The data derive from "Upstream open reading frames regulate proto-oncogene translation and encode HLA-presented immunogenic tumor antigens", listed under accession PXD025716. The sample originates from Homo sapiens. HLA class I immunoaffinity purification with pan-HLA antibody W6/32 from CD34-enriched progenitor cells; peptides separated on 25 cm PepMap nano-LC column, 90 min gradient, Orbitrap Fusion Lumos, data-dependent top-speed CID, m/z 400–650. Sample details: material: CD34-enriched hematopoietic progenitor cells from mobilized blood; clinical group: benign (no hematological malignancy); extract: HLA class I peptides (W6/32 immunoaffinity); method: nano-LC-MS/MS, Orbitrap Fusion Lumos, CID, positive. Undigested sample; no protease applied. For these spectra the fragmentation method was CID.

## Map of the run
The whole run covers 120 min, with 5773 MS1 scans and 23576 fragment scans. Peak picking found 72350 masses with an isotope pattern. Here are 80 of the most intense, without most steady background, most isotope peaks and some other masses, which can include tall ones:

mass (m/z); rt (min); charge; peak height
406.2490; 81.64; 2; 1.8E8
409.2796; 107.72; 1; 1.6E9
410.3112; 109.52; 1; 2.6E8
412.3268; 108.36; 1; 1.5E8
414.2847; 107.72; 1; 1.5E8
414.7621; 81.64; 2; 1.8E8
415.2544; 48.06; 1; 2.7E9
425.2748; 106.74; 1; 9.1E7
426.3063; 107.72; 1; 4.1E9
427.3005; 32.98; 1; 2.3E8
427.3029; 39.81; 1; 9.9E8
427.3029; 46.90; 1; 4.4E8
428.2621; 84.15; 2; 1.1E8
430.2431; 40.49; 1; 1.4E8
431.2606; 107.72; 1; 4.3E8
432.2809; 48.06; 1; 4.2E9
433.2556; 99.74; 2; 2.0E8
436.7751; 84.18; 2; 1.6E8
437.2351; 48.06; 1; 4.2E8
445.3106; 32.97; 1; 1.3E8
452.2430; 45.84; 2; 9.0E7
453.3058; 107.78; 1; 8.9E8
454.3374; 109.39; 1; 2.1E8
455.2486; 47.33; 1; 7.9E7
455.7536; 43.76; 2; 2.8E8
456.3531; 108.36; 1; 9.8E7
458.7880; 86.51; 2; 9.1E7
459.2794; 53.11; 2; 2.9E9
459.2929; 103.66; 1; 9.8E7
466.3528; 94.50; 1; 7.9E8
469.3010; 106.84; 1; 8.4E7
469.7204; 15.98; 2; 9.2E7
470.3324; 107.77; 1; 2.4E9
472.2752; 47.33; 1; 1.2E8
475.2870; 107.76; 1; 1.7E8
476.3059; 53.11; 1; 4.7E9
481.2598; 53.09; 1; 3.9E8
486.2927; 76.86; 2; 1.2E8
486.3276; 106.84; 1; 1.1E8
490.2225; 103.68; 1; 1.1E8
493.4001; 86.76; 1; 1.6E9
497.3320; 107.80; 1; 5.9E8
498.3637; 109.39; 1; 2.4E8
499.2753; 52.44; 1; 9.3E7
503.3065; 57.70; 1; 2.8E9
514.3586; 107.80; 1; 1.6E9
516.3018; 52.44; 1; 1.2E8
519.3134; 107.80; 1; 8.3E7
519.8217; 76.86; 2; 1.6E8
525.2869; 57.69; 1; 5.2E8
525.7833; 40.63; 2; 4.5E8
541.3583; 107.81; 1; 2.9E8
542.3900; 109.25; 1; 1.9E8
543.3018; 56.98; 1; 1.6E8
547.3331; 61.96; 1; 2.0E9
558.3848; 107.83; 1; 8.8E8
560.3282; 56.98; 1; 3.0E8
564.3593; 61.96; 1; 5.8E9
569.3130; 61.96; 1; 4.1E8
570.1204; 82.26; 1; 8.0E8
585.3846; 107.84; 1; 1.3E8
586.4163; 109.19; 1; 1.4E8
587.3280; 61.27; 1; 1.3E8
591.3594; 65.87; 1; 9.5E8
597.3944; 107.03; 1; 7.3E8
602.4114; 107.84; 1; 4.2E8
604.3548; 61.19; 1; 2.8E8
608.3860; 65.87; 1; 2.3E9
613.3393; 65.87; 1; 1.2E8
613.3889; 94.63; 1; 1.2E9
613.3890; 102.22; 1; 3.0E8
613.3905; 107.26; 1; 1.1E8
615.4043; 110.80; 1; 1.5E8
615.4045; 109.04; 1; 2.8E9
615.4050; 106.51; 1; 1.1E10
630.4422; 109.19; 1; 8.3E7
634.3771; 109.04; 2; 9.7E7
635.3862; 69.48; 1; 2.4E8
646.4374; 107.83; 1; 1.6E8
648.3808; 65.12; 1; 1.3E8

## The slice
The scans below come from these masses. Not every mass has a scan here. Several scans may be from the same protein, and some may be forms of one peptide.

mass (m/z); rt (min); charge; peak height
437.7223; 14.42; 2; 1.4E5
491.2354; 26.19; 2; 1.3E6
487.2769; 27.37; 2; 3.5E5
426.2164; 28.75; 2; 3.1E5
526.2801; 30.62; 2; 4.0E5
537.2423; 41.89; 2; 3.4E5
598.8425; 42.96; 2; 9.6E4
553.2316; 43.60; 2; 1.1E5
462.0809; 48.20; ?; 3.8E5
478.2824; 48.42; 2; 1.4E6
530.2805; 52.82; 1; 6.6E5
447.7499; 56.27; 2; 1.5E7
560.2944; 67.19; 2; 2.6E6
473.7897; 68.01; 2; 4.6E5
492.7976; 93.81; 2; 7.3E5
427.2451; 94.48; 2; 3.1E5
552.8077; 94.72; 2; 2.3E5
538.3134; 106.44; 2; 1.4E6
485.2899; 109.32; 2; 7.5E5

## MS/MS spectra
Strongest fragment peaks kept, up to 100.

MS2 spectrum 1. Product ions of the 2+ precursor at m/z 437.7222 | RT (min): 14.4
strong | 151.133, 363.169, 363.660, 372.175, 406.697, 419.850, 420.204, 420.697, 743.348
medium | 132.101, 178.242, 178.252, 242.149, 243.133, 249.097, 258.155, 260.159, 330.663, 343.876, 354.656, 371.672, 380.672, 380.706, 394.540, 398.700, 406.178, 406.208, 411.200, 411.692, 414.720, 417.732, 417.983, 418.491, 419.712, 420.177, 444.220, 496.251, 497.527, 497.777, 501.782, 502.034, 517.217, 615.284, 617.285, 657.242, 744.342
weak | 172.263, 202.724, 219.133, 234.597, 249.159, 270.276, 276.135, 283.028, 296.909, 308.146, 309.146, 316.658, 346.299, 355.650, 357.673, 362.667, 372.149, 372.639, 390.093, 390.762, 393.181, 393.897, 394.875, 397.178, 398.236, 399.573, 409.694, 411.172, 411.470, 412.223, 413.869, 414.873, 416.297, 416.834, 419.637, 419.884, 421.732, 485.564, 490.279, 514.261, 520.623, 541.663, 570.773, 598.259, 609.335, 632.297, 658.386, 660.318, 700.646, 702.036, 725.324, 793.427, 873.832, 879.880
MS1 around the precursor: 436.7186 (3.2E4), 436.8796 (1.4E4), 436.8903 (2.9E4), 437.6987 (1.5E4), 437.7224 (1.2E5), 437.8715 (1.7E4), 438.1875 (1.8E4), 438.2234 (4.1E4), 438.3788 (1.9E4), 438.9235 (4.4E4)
Top candidate: TRADGNQL
Posterior probability: 0.85
Other candidates: none in contention
Identified fragments: 132.101 [y1+], 242.149 [y2-H2O+], 243.133 [y2-NH3+], 258.155 [b2+], 260.159 [y2+], 308.146 [b6++], 363.169 [b7-H2O++], 363.660 [b7-NH3++], 372.175 [b7++], 444.220 [b4+], 598.259 [b6-NH3+], 615.284 [b6+], 617.285 [y6+], 725.324 [b7-H2O+], 743.348 [b7+]

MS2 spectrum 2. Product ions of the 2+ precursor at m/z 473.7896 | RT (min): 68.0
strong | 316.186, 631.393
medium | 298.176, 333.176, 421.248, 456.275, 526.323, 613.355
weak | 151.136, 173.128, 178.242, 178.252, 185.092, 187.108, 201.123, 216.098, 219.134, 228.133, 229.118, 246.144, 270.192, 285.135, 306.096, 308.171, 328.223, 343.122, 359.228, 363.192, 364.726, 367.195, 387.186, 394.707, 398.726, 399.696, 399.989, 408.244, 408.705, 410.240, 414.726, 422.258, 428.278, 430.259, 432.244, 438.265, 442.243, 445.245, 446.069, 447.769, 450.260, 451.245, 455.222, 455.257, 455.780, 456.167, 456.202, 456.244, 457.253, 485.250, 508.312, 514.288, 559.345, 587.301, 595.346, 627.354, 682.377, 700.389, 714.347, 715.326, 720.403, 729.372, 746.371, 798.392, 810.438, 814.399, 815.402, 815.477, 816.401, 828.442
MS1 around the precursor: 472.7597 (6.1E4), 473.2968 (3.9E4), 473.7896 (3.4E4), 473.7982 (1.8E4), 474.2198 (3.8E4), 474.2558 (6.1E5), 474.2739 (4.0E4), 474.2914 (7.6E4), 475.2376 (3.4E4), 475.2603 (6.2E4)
Top candidate: LLGHPIPSI
Posterior probability: 0.70
Other candidates: none in contention
Identified fragments: 185.092 [internal PS], 201.123 [y2-H2O+], 219.134 [y2+], 298.176 [y3-H2O+], 308.171 [internal LGH], 316.186 [y3+], 364.726 [b7++], 408.244 [b8++], 508.312 [y5-H2O+], 526.323 [y5+], 631.393 [b6+], 720.403 [y7+], 815.477 [b8+]

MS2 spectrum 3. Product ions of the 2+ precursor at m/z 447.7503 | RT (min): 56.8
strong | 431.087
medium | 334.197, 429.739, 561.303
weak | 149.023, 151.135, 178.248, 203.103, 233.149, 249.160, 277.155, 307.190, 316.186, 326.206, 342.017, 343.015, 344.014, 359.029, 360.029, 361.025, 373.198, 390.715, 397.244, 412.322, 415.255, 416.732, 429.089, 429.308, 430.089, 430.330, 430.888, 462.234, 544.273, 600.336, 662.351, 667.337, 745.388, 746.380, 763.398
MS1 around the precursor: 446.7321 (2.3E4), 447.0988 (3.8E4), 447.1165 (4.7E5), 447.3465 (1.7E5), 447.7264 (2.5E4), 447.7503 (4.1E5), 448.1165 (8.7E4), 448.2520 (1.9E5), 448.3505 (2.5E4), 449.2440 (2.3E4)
Top candidate: YLGQVTTI
Posterior probability: 0.99
Other candidates: none in contention
Identified fragments: 233.149 [y2+], 249.160 [a2+], 277.155 [b2+], 316.186 [y3-H2O+], 334.197 [y3+], 415.255 [y4-H2O+], 462.234 [b4+], 544.273 [b5-NH3+], 561.303 [b5+], 600.336 [y6-H2O+], 662.351 [b6+], 745.388 [b7-H2O+], 763.398 [b7+]

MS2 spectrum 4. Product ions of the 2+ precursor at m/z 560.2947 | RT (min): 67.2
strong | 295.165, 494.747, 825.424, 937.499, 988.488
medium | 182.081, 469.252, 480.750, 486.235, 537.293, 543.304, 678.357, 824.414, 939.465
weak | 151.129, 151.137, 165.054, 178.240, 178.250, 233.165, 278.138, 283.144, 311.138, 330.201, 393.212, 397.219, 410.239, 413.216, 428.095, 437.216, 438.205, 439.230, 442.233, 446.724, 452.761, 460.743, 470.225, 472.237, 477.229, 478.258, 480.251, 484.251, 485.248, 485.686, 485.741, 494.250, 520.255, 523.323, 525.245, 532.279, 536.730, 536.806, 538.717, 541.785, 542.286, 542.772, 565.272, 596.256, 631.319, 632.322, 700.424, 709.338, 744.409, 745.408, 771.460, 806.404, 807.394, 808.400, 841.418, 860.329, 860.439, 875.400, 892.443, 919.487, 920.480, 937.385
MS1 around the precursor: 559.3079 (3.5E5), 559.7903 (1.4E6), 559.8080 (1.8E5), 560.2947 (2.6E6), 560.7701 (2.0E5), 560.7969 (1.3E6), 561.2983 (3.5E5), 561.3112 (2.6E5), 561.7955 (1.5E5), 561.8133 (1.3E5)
Top candidate: ALHDQLFYL
Posterior probability: 0.99
Other candidates: none in contention
Identified fragments: 283.144 [internal FY-CO], 295.165 [y2+], 311.138 [internal FY], 413.216 [b7++], 437.216 [b4+], 442.233 [y3+], 485.741 [b8-H2O++], 486.235 [b8-NH3++], 494.747 [b8++], 565.272 [b5+], 678.357 [b6+], 808.400 [b7-NH3+], 825.424 [b7+], 988.488 [b8+]
Apparently also in the isolation window: QPAIIDGELY (2+), giving 182.081 [y1+], 410.239 [b4+], 523.323 [b5+], 596.256 [y5+], 709.338 [y6+], 824.414 [b8+], 937.499 [b9+]

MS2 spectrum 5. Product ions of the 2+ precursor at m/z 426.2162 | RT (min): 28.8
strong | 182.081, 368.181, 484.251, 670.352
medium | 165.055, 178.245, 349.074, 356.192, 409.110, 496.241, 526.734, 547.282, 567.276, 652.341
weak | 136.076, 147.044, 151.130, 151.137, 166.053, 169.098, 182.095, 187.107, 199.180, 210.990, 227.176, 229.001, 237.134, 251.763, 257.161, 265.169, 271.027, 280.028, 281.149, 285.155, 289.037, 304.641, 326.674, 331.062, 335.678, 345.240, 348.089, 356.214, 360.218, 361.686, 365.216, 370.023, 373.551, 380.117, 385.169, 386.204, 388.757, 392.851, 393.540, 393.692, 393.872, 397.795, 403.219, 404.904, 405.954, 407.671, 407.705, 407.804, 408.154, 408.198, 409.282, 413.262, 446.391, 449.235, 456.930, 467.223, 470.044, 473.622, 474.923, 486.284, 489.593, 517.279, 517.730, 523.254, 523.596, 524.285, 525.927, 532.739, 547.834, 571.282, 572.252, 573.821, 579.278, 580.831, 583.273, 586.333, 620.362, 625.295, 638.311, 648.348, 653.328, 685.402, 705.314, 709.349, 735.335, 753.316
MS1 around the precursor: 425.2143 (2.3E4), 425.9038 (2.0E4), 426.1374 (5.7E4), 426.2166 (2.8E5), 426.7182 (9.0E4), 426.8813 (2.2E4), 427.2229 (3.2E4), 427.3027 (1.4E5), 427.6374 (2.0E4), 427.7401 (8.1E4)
Top candidate: AAAAAQSVY
Posterior probability: 0.99
Other candidates: none in contention
Identified fragments: 136.076 [immonium Y], 169.098 [internal SV-H2O], 182.081 [y1+], 187.107 [internal SV], 257.161 [a4+], 281.149 [y2+], 285.155 [b4+], 356.192 [b5+], 368.181 [y3+], 386.204 [internal AQSV], 467.223 [b6-NH3+], 484.251 [b6+], 496.241 [y4+], 567.276 [y5+], 571.282 [b7+], 638.311 [y6+], 652.341 [b8-H2O+], 653.328 [b8-NH3+], 670.352 [b8+], 709.349 [y7+]

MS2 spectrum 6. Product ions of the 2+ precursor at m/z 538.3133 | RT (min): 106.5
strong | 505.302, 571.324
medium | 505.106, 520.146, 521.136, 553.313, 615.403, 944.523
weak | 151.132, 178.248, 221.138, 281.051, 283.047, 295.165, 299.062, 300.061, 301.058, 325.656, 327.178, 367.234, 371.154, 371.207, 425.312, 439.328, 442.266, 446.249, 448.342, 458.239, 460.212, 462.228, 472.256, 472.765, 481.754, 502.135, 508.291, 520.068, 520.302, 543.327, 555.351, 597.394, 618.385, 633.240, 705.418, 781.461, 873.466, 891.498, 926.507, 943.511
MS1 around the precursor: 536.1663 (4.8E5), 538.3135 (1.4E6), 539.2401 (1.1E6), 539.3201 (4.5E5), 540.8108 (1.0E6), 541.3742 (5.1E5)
Top candidate: ALWSLPLYL
Posterior probability: 0.99
Other candidates: none in contention
Identified fragments: 295.165 [y2+], 371.207 [b3+], 458.239 [b4+], 505.302 [y4+], 543.327 [a5+], 553.313 [b5-H2O+], 571.324 [b5+], 618.385 [y5+], 705.418 [y6+], 781.461 [b7+], 891.498 [y7+], 926.507 [b8-H2O+], 944.523 [b8+]

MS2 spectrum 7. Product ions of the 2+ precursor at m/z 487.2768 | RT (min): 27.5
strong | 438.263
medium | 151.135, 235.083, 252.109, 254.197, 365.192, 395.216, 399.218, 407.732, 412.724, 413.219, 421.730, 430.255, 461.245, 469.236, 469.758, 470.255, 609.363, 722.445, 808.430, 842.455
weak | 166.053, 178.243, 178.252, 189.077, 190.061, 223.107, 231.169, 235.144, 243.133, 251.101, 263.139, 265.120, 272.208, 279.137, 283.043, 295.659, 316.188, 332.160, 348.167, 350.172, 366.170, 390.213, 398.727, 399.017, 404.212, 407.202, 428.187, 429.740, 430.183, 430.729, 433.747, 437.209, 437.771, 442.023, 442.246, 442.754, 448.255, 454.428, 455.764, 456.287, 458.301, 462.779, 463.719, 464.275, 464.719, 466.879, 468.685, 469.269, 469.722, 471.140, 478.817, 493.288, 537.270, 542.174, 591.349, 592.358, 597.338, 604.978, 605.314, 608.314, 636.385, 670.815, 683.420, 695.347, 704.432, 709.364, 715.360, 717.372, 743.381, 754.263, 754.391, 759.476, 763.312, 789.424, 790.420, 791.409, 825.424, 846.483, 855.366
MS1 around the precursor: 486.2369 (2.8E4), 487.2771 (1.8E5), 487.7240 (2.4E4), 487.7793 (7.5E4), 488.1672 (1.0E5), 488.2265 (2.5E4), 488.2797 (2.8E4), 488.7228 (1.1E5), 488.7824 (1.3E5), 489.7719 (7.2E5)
Top candidate: NHIKSYVL
Posterior probability: 0.99
Other candidates: none in contention
Identified fragments: 231.169 [y2+], 235.083 [b2-NH3+], 252.109 [b2+], 332.160 [internal SYV-H2O], 348.167 [b3-NH3+], 350.172 [internal SYV], 365.192 [b3+], 412.724 [b7-H2O++], 413.219 [b7-NH3++], 421.730 [b7++], 430.255 [y7++], 493.288 [b4+], 591.349 [y5-H2O+], 609.363 [y5+], 704.432 [y6-H2O+], 722.445 [y6+], 743.381 [b6+], 825.424 [b7-NH3+], 842.455 [b7+]

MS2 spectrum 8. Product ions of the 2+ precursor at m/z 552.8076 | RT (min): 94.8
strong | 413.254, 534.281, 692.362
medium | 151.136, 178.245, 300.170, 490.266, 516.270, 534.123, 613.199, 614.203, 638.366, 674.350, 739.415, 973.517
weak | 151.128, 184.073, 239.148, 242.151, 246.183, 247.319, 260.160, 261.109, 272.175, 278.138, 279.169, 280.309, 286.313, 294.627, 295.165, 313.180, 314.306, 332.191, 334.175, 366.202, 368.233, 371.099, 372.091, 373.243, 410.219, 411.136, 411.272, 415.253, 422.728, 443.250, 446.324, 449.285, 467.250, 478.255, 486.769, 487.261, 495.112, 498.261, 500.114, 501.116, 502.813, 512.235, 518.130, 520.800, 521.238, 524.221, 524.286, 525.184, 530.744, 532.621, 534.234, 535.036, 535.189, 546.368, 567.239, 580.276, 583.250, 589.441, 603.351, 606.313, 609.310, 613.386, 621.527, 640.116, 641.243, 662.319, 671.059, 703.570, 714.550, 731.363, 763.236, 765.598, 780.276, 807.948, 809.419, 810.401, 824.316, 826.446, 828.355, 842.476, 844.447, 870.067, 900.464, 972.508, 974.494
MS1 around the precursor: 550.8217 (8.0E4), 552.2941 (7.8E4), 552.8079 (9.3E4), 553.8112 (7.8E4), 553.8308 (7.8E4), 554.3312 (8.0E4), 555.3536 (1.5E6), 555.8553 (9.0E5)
Top candidate: WLIPQTSFL
Posterior probability: 0.99
Other candidates: none in contention
Identified fragments: 272.175 [a2+], 279.169 [y2+], 300.170 [b2+], 366.202 [y3+], 413.254 [b3+], 467.250 [y4+], 638.366 [b5+], 674.350 [y6-H2O+], 692.362 [y6+], 739.415 [b6+], 809.419 [b7-NH3+], 826.446 [b7+], 973.517 [b8+]
Apparently also in the isolation window: TLLDYGFYL (2+), giving 295.165 [y2+], 443.250 [b4+], 606.313 [b5+], 662.319 [y5+], 810.401 [b7+]

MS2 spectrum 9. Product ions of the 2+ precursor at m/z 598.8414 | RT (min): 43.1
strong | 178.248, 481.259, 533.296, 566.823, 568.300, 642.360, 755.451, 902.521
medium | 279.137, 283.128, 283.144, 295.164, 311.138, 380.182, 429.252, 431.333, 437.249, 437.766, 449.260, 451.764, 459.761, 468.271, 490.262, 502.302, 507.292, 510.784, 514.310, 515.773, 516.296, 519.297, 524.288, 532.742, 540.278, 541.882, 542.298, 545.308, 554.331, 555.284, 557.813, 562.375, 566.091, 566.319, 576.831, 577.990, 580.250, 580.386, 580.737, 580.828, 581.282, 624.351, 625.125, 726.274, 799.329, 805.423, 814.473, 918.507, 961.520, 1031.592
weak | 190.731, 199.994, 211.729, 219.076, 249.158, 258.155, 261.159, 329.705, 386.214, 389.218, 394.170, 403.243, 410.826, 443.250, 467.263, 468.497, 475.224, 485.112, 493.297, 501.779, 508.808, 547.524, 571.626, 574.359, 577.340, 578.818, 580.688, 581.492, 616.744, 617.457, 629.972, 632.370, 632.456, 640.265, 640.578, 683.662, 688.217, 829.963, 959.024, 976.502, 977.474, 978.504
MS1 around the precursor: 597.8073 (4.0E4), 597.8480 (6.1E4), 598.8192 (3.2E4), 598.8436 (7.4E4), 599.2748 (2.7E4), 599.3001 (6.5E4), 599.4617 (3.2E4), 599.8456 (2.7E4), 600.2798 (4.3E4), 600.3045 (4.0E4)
Top candidate: TRQKQLFYL
Posterior probability: 0.99
Other candidates: none in contention
Identified fragments: 258.155 [b2+], 295.164 [y2+], 386.214 [b3+], 389.218 [internal QLF], 443.250 [b7-NH3++], 451.764 [b7++], 514.310 [b4+], 524.288 [b8-H2O++], 533.296 [b8++], 624.351 [b5-H2O+], 755.451 [b6+], 902.521 [b7+]

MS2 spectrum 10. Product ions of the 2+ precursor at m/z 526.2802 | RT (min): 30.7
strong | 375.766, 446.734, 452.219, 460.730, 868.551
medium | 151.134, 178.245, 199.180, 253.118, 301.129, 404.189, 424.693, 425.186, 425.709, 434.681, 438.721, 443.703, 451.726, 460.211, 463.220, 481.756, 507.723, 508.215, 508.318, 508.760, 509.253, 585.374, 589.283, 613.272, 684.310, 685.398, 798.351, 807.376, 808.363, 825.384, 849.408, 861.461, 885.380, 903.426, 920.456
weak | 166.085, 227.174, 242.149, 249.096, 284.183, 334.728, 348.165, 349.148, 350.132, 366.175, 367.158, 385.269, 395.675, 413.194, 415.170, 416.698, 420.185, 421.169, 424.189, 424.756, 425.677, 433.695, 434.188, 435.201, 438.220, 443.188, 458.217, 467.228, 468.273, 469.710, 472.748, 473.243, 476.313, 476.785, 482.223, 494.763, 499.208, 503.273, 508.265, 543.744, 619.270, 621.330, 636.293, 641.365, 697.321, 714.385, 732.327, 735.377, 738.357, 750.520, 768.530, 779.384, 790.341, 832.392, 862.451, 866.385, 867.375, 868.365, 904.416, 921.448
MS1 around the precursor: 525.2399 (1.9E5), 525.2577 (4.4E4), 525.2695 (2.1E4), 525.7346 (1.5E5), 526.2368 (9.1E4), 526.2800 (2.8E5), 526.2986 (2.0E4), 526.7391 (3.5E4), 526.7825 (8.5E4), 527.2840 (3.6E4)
Top candidate: LLQEHNNAL
Posterior probability: 0.99
Other candidates: none in contention
Identified fragments: 199.180 [a2+], 227.174 [b2+], 404.189 [y7-H2O++], 413.194 [y7++], 416.698 [b7-NH3++], 451.726 [b8-H2O++], 452.219 [b8-NH3++], 460.730 [b8++], 621.330 [b5+], 697.321 [y6+], 735.377 [b6+], 807.376 [y7-H2O+], 808.363 [y7-NH3+], 825.384 [y7+], 832.392 [b7-NH3+], 849.408 [b7+], 903.426 [b8-NH3+], 920.456 [b8+], 921.448 [y8-NH3+]
Apparently also in the isolation window: YHNPTANSF (2+), giving 166.085 [y1+], 253.118 [y2+], 301.129 [b2+], 367.158 [y3+], 415.170 [b3+], 613.272 [b5+], 636.293 [y6+], 684.310 [b6+], 798.351 [b7+], 885.380 [b8+]

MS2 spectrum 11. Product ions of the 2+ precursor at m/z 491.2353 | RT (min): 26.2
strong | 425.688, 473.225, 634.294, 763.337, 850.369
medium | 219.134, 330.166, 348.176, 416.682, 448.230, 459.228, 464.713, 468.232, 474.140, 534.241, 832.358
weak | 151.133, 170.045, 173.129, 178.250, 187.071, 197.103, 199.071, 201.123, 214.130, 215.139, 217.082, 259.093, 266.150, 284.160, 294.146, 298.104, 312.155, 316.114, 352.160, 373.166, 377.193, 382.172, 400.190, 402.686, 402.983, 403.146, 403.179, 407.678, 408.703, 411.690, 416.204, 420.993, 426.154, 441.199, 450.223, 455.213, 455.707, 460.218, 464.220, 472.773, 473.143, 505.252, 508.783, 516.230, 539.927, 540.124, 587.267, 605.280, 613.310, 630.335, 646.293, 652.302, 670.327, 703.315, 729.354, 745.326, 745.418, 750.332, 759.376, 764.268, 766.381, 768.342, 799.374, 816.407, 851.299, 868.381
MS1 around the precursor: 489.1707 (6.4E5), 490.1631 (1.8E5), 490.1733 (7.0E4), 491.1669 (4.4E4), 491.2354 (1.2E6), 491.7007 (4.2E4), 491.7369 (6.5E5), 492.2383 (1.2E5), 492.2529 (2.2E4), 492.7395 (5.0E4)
Top candidate: GRYAGEESL
Posterior probability: 0.99
Other candidates: none in contention
Identified fragments: 187.071 [internal GE], 197.103 [b2-NH3+], 199.071 [internal ES-H2O], 201.123 [y2-H2O+], 214.130 [b2+], 217.082 [internal ES], 219.134 [y2+], 259.093 [internal EE], 298.104 [internal GEE-H2O], 316.114 [internal GEE], 330.166 [y3-H2O+], 348.176 [y3+], 373.166 [b7-H2O++], 377.193 [b3+], 382.172 [b7++], 403.146 [internal GEES], 416.682 [b8-H2O++], 425.688 [b8++], 448.230 [b4+], 505.252 [b5+], 516.230 [y5-H2O+], 534.241 [y5+], 587.267 [y6-H2O+], 605.280 [y6+], 634.294 [b6+], 745.326 [b7-H2O+], 750.332 [y7-H2O+], 763.337 [b7+], 768.342 [y7+], 832.358 [b8-H2O+], 850.369 [b8+]

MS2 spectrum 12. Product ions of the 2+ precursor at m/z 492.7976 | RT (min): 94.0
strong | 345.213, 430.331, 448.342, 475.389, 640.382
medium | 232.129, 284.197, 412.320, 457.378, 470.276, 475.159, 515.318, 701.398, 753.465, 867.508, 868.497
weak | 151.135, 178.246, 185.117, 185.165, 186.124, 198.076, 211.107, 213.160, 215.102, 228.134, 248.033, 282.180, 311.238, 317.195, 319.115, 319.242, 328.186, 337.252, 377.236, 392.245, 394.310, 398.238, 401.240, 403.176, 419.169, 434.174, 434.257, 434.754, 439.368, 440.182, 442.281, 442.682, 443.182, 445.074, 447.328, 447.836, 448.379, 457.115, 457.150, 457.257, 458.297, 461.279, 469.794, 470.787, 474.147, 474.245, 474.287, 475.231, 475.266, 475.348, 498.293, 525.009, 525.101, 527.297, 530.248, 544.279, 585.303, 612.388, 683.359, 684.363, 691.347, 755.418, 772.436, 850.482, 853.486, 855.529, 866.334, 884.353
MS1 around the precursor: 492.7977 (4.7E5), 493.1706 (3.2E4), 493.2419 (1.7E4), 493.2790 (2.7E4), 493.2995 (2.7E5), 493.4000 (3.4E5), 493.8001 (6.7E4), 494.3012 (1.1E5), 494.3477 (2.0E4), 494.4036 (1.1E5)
Top candidate: VLAWGLLNV
Posterior probability: 0.99
Other candidates: none in contention
Identified fragments: 185.165 [a2+], 213.160 [b2+], 215.102 [y2-NH3+], 228.134 [internal LN], 232.129 [y2+], 284.197 [b3+], 328.186 [y3-NH3+], 345.213 [y3+], 398.238 [internal GLLN], 442.281 [a4+], 458.297 [y4+], 470.276 [b4+], 498.293 [y5-NH3+], 515.318 [y5+], 527.297 [b5+], 612.388 [a6+], 640.382 [b6+], 701.398 [y6+], 753.465 [b7+], 772.436 [y7+], 850.482 [b8-NH3+], 867.508 [b8+], 868.497 [y8-NH3+]

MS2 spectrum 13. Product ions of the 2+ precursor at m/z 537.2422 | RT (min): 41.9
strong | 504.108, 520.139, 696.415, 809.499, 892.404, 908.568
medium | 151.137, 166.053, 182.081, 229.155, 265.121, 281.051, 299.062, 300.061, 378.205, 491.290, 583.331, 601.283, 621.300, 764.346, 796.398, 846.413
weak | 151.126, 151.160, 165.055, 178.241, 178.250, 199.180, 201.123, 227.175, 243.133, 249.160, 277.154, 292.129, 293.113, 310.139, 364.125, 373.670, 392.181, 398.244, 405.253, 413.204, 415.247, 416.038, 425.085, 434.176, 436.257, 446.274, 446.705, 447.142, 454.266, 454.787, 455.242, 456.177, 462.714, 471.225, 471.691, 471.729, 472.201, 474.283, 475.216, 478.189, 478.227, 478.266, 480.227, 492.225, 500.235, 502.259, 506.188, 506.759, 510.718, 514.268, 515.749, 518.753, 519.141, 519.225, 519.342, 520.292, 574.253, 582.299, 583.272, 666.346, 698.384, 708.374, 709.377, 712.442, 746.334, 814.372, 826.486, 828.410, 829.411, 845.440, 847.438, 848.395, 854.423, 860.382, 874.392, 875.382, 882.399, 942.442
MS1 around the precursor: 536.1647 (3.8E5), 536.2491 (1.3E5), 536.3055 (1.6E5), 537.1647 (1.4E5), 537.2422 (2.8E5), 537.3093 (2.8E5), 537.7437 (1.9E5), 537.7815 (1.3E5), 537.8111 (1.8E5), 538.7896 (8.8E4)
Top candidate: VPDTSTYQY
Posterior probability: 0.99
Other candidates: none in contention
Identified fragments: 182.081 [y1+], 292.129 [y2-H2O+], 293.113 [y2-NH3+], 310.139 [y2+], 413.204 [b4+], 456.177 [y3-NH3+], 500.235 [b5+], 574.253 [y4+], 583.272 [b6-H2O+], 601.283 [b6+], 746.334 [b7-H2O+], 764.346 [b7+], 874.392 [b8-H2O+], 875.382 [b8-NH3+], 892.404 [b8+]

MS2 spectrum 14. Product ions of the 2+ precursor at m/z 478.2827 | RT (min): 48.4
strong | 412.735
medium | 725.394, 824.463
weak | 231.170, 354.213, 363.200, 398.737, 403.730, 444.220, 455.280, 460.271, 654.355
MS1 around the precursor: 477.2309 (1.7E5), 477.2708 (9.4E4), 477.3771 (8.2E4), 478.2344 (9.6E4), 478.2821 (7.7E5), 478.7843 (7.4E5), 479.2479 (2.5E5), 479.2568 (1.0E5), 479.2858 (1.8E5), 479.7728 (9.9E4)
Top candidate: TRDAPLAVL
Posterior probability: 0.99
Other candidates: none in contention
Identified fragments: 231.170 [y2+], 363.200 [b7++], 403.730 [b8-H2O++], 412.735 [b8++], 444.220 [b4+], 654.355 [b6+], 725.394 [b7+], 824.463 [b8+]

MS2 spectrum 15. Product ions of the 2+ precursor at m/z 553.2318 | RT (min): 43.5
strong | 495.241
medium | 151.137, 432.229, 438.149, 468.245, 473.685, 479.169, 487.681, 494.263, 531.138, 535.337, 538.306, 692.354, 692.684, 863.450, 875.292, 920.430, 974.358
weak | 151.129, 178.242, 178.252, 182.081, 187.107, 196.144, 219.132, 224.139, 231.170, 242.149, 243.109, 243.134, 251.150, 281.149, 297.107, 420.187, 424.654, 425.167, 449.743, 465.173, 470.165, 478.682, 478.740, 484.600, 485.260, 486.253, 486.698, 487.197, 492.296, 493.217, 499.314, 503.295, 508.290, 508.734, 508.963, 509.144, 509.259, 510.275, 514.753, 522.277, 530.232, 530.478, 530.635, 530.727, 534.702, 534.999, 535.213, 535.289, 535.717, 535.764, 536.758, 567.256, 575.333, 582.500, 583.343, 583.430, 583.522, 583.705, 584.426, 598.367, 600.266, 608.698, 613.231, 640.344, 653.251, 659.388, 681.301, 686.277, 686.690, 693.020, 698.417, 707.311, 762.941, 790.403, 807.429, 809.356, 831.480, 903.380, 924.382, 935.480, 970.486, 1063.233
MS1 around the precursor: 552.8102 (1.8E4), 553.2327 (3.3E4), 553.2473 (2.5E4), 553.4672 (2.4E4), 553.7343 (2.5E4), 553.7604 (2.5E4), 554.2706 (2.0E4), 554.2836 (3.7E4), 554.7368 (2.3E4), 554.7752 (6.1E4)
Top candidate: YAGQFNQDY
Posterior probability: 0.90
Other candidates: none in contention
Identified fragments: 182.081 [y1+], 297.107 [y2+], 420.187 [b4+], 425.167 [y3+], 567.256 [b5+], 681.301 [b6+], 686.277 [y5+], 809.356 [b7+], 924.382 [b8+]

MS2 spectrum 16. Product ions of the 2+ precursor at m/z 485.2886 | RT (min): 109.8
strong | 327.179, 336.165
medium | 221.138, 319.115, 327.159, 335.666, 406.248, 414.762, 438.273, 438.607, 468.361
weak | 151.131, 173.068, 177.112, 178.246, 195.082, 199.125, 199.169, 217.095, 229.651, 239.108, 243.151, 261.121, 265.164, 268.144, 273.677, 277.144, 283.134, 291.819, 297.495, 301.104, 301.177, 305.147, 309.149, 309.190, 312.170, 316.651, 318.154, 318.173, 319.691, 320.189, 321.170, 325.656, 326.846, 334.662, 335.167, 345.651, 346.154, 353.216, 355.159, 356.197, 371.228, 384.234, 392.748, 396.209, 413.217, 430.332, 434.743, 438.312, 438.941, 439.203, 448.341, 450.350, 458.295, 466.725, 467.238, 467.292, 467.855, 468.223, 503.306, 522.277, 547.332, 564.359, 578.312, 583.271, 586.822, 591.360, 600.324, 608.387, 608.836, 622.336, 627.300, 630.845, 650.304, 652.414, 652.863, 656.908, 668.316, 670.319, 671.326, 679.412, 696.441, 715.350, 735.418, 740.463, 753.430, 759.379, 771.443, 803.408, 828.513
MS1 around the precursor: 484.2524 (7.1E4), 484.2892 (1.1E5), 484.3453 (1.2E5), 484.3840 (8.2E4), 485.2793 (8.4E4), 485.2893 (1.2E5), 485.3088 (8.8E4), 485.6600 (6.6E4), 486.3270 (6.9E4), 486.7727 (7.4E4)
Top candidate: no peptide assigned

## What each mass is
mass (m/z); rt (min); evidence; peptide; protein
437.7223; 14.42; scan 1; TRADGNQL; CD109
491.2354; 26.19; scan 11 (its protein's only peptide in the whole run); GRYAGEESL; RAI1 (rests on one peptide)
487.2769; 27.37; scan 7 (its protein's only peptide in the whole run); NHIKSYVL; ZNF618 (rests on one peptide)
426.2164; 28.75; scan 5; AAAAAQSVY; GPX1
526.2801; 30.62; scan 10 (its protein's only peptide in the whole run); LLQEHNNAL; OPTN (rests on one peptide)
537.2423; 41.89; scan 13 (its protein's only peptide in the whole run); VPDTSTYQY; RBM5 (rests on one peptide)
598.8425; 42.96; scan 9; TRQKQLFYL; MORF4L1
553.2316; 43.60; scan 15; YAGQFNQDY; ANXA11
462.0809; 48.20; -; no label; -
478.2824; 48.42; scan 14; TRDAPLAVL; TTI1
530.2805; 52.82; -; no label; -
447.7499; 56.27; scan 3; YLGQVTTI; UBA2
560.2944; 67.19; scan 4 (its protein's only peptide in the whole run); ALHDQLFYL; PCYOX1L (rests on one peptide)
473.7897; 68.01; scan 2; LLGHPIPSI (uncertain); -
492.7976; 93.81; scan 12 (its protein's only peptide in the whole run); VLAWGLLNV; TMEM209 (rests on one peptide)
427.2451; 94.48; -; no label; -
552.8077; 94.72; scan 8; WLIPQTSFL; RHBDD2
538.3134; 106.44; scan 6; ALWSLPLYL; FANCG
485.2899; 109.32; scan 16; no label; -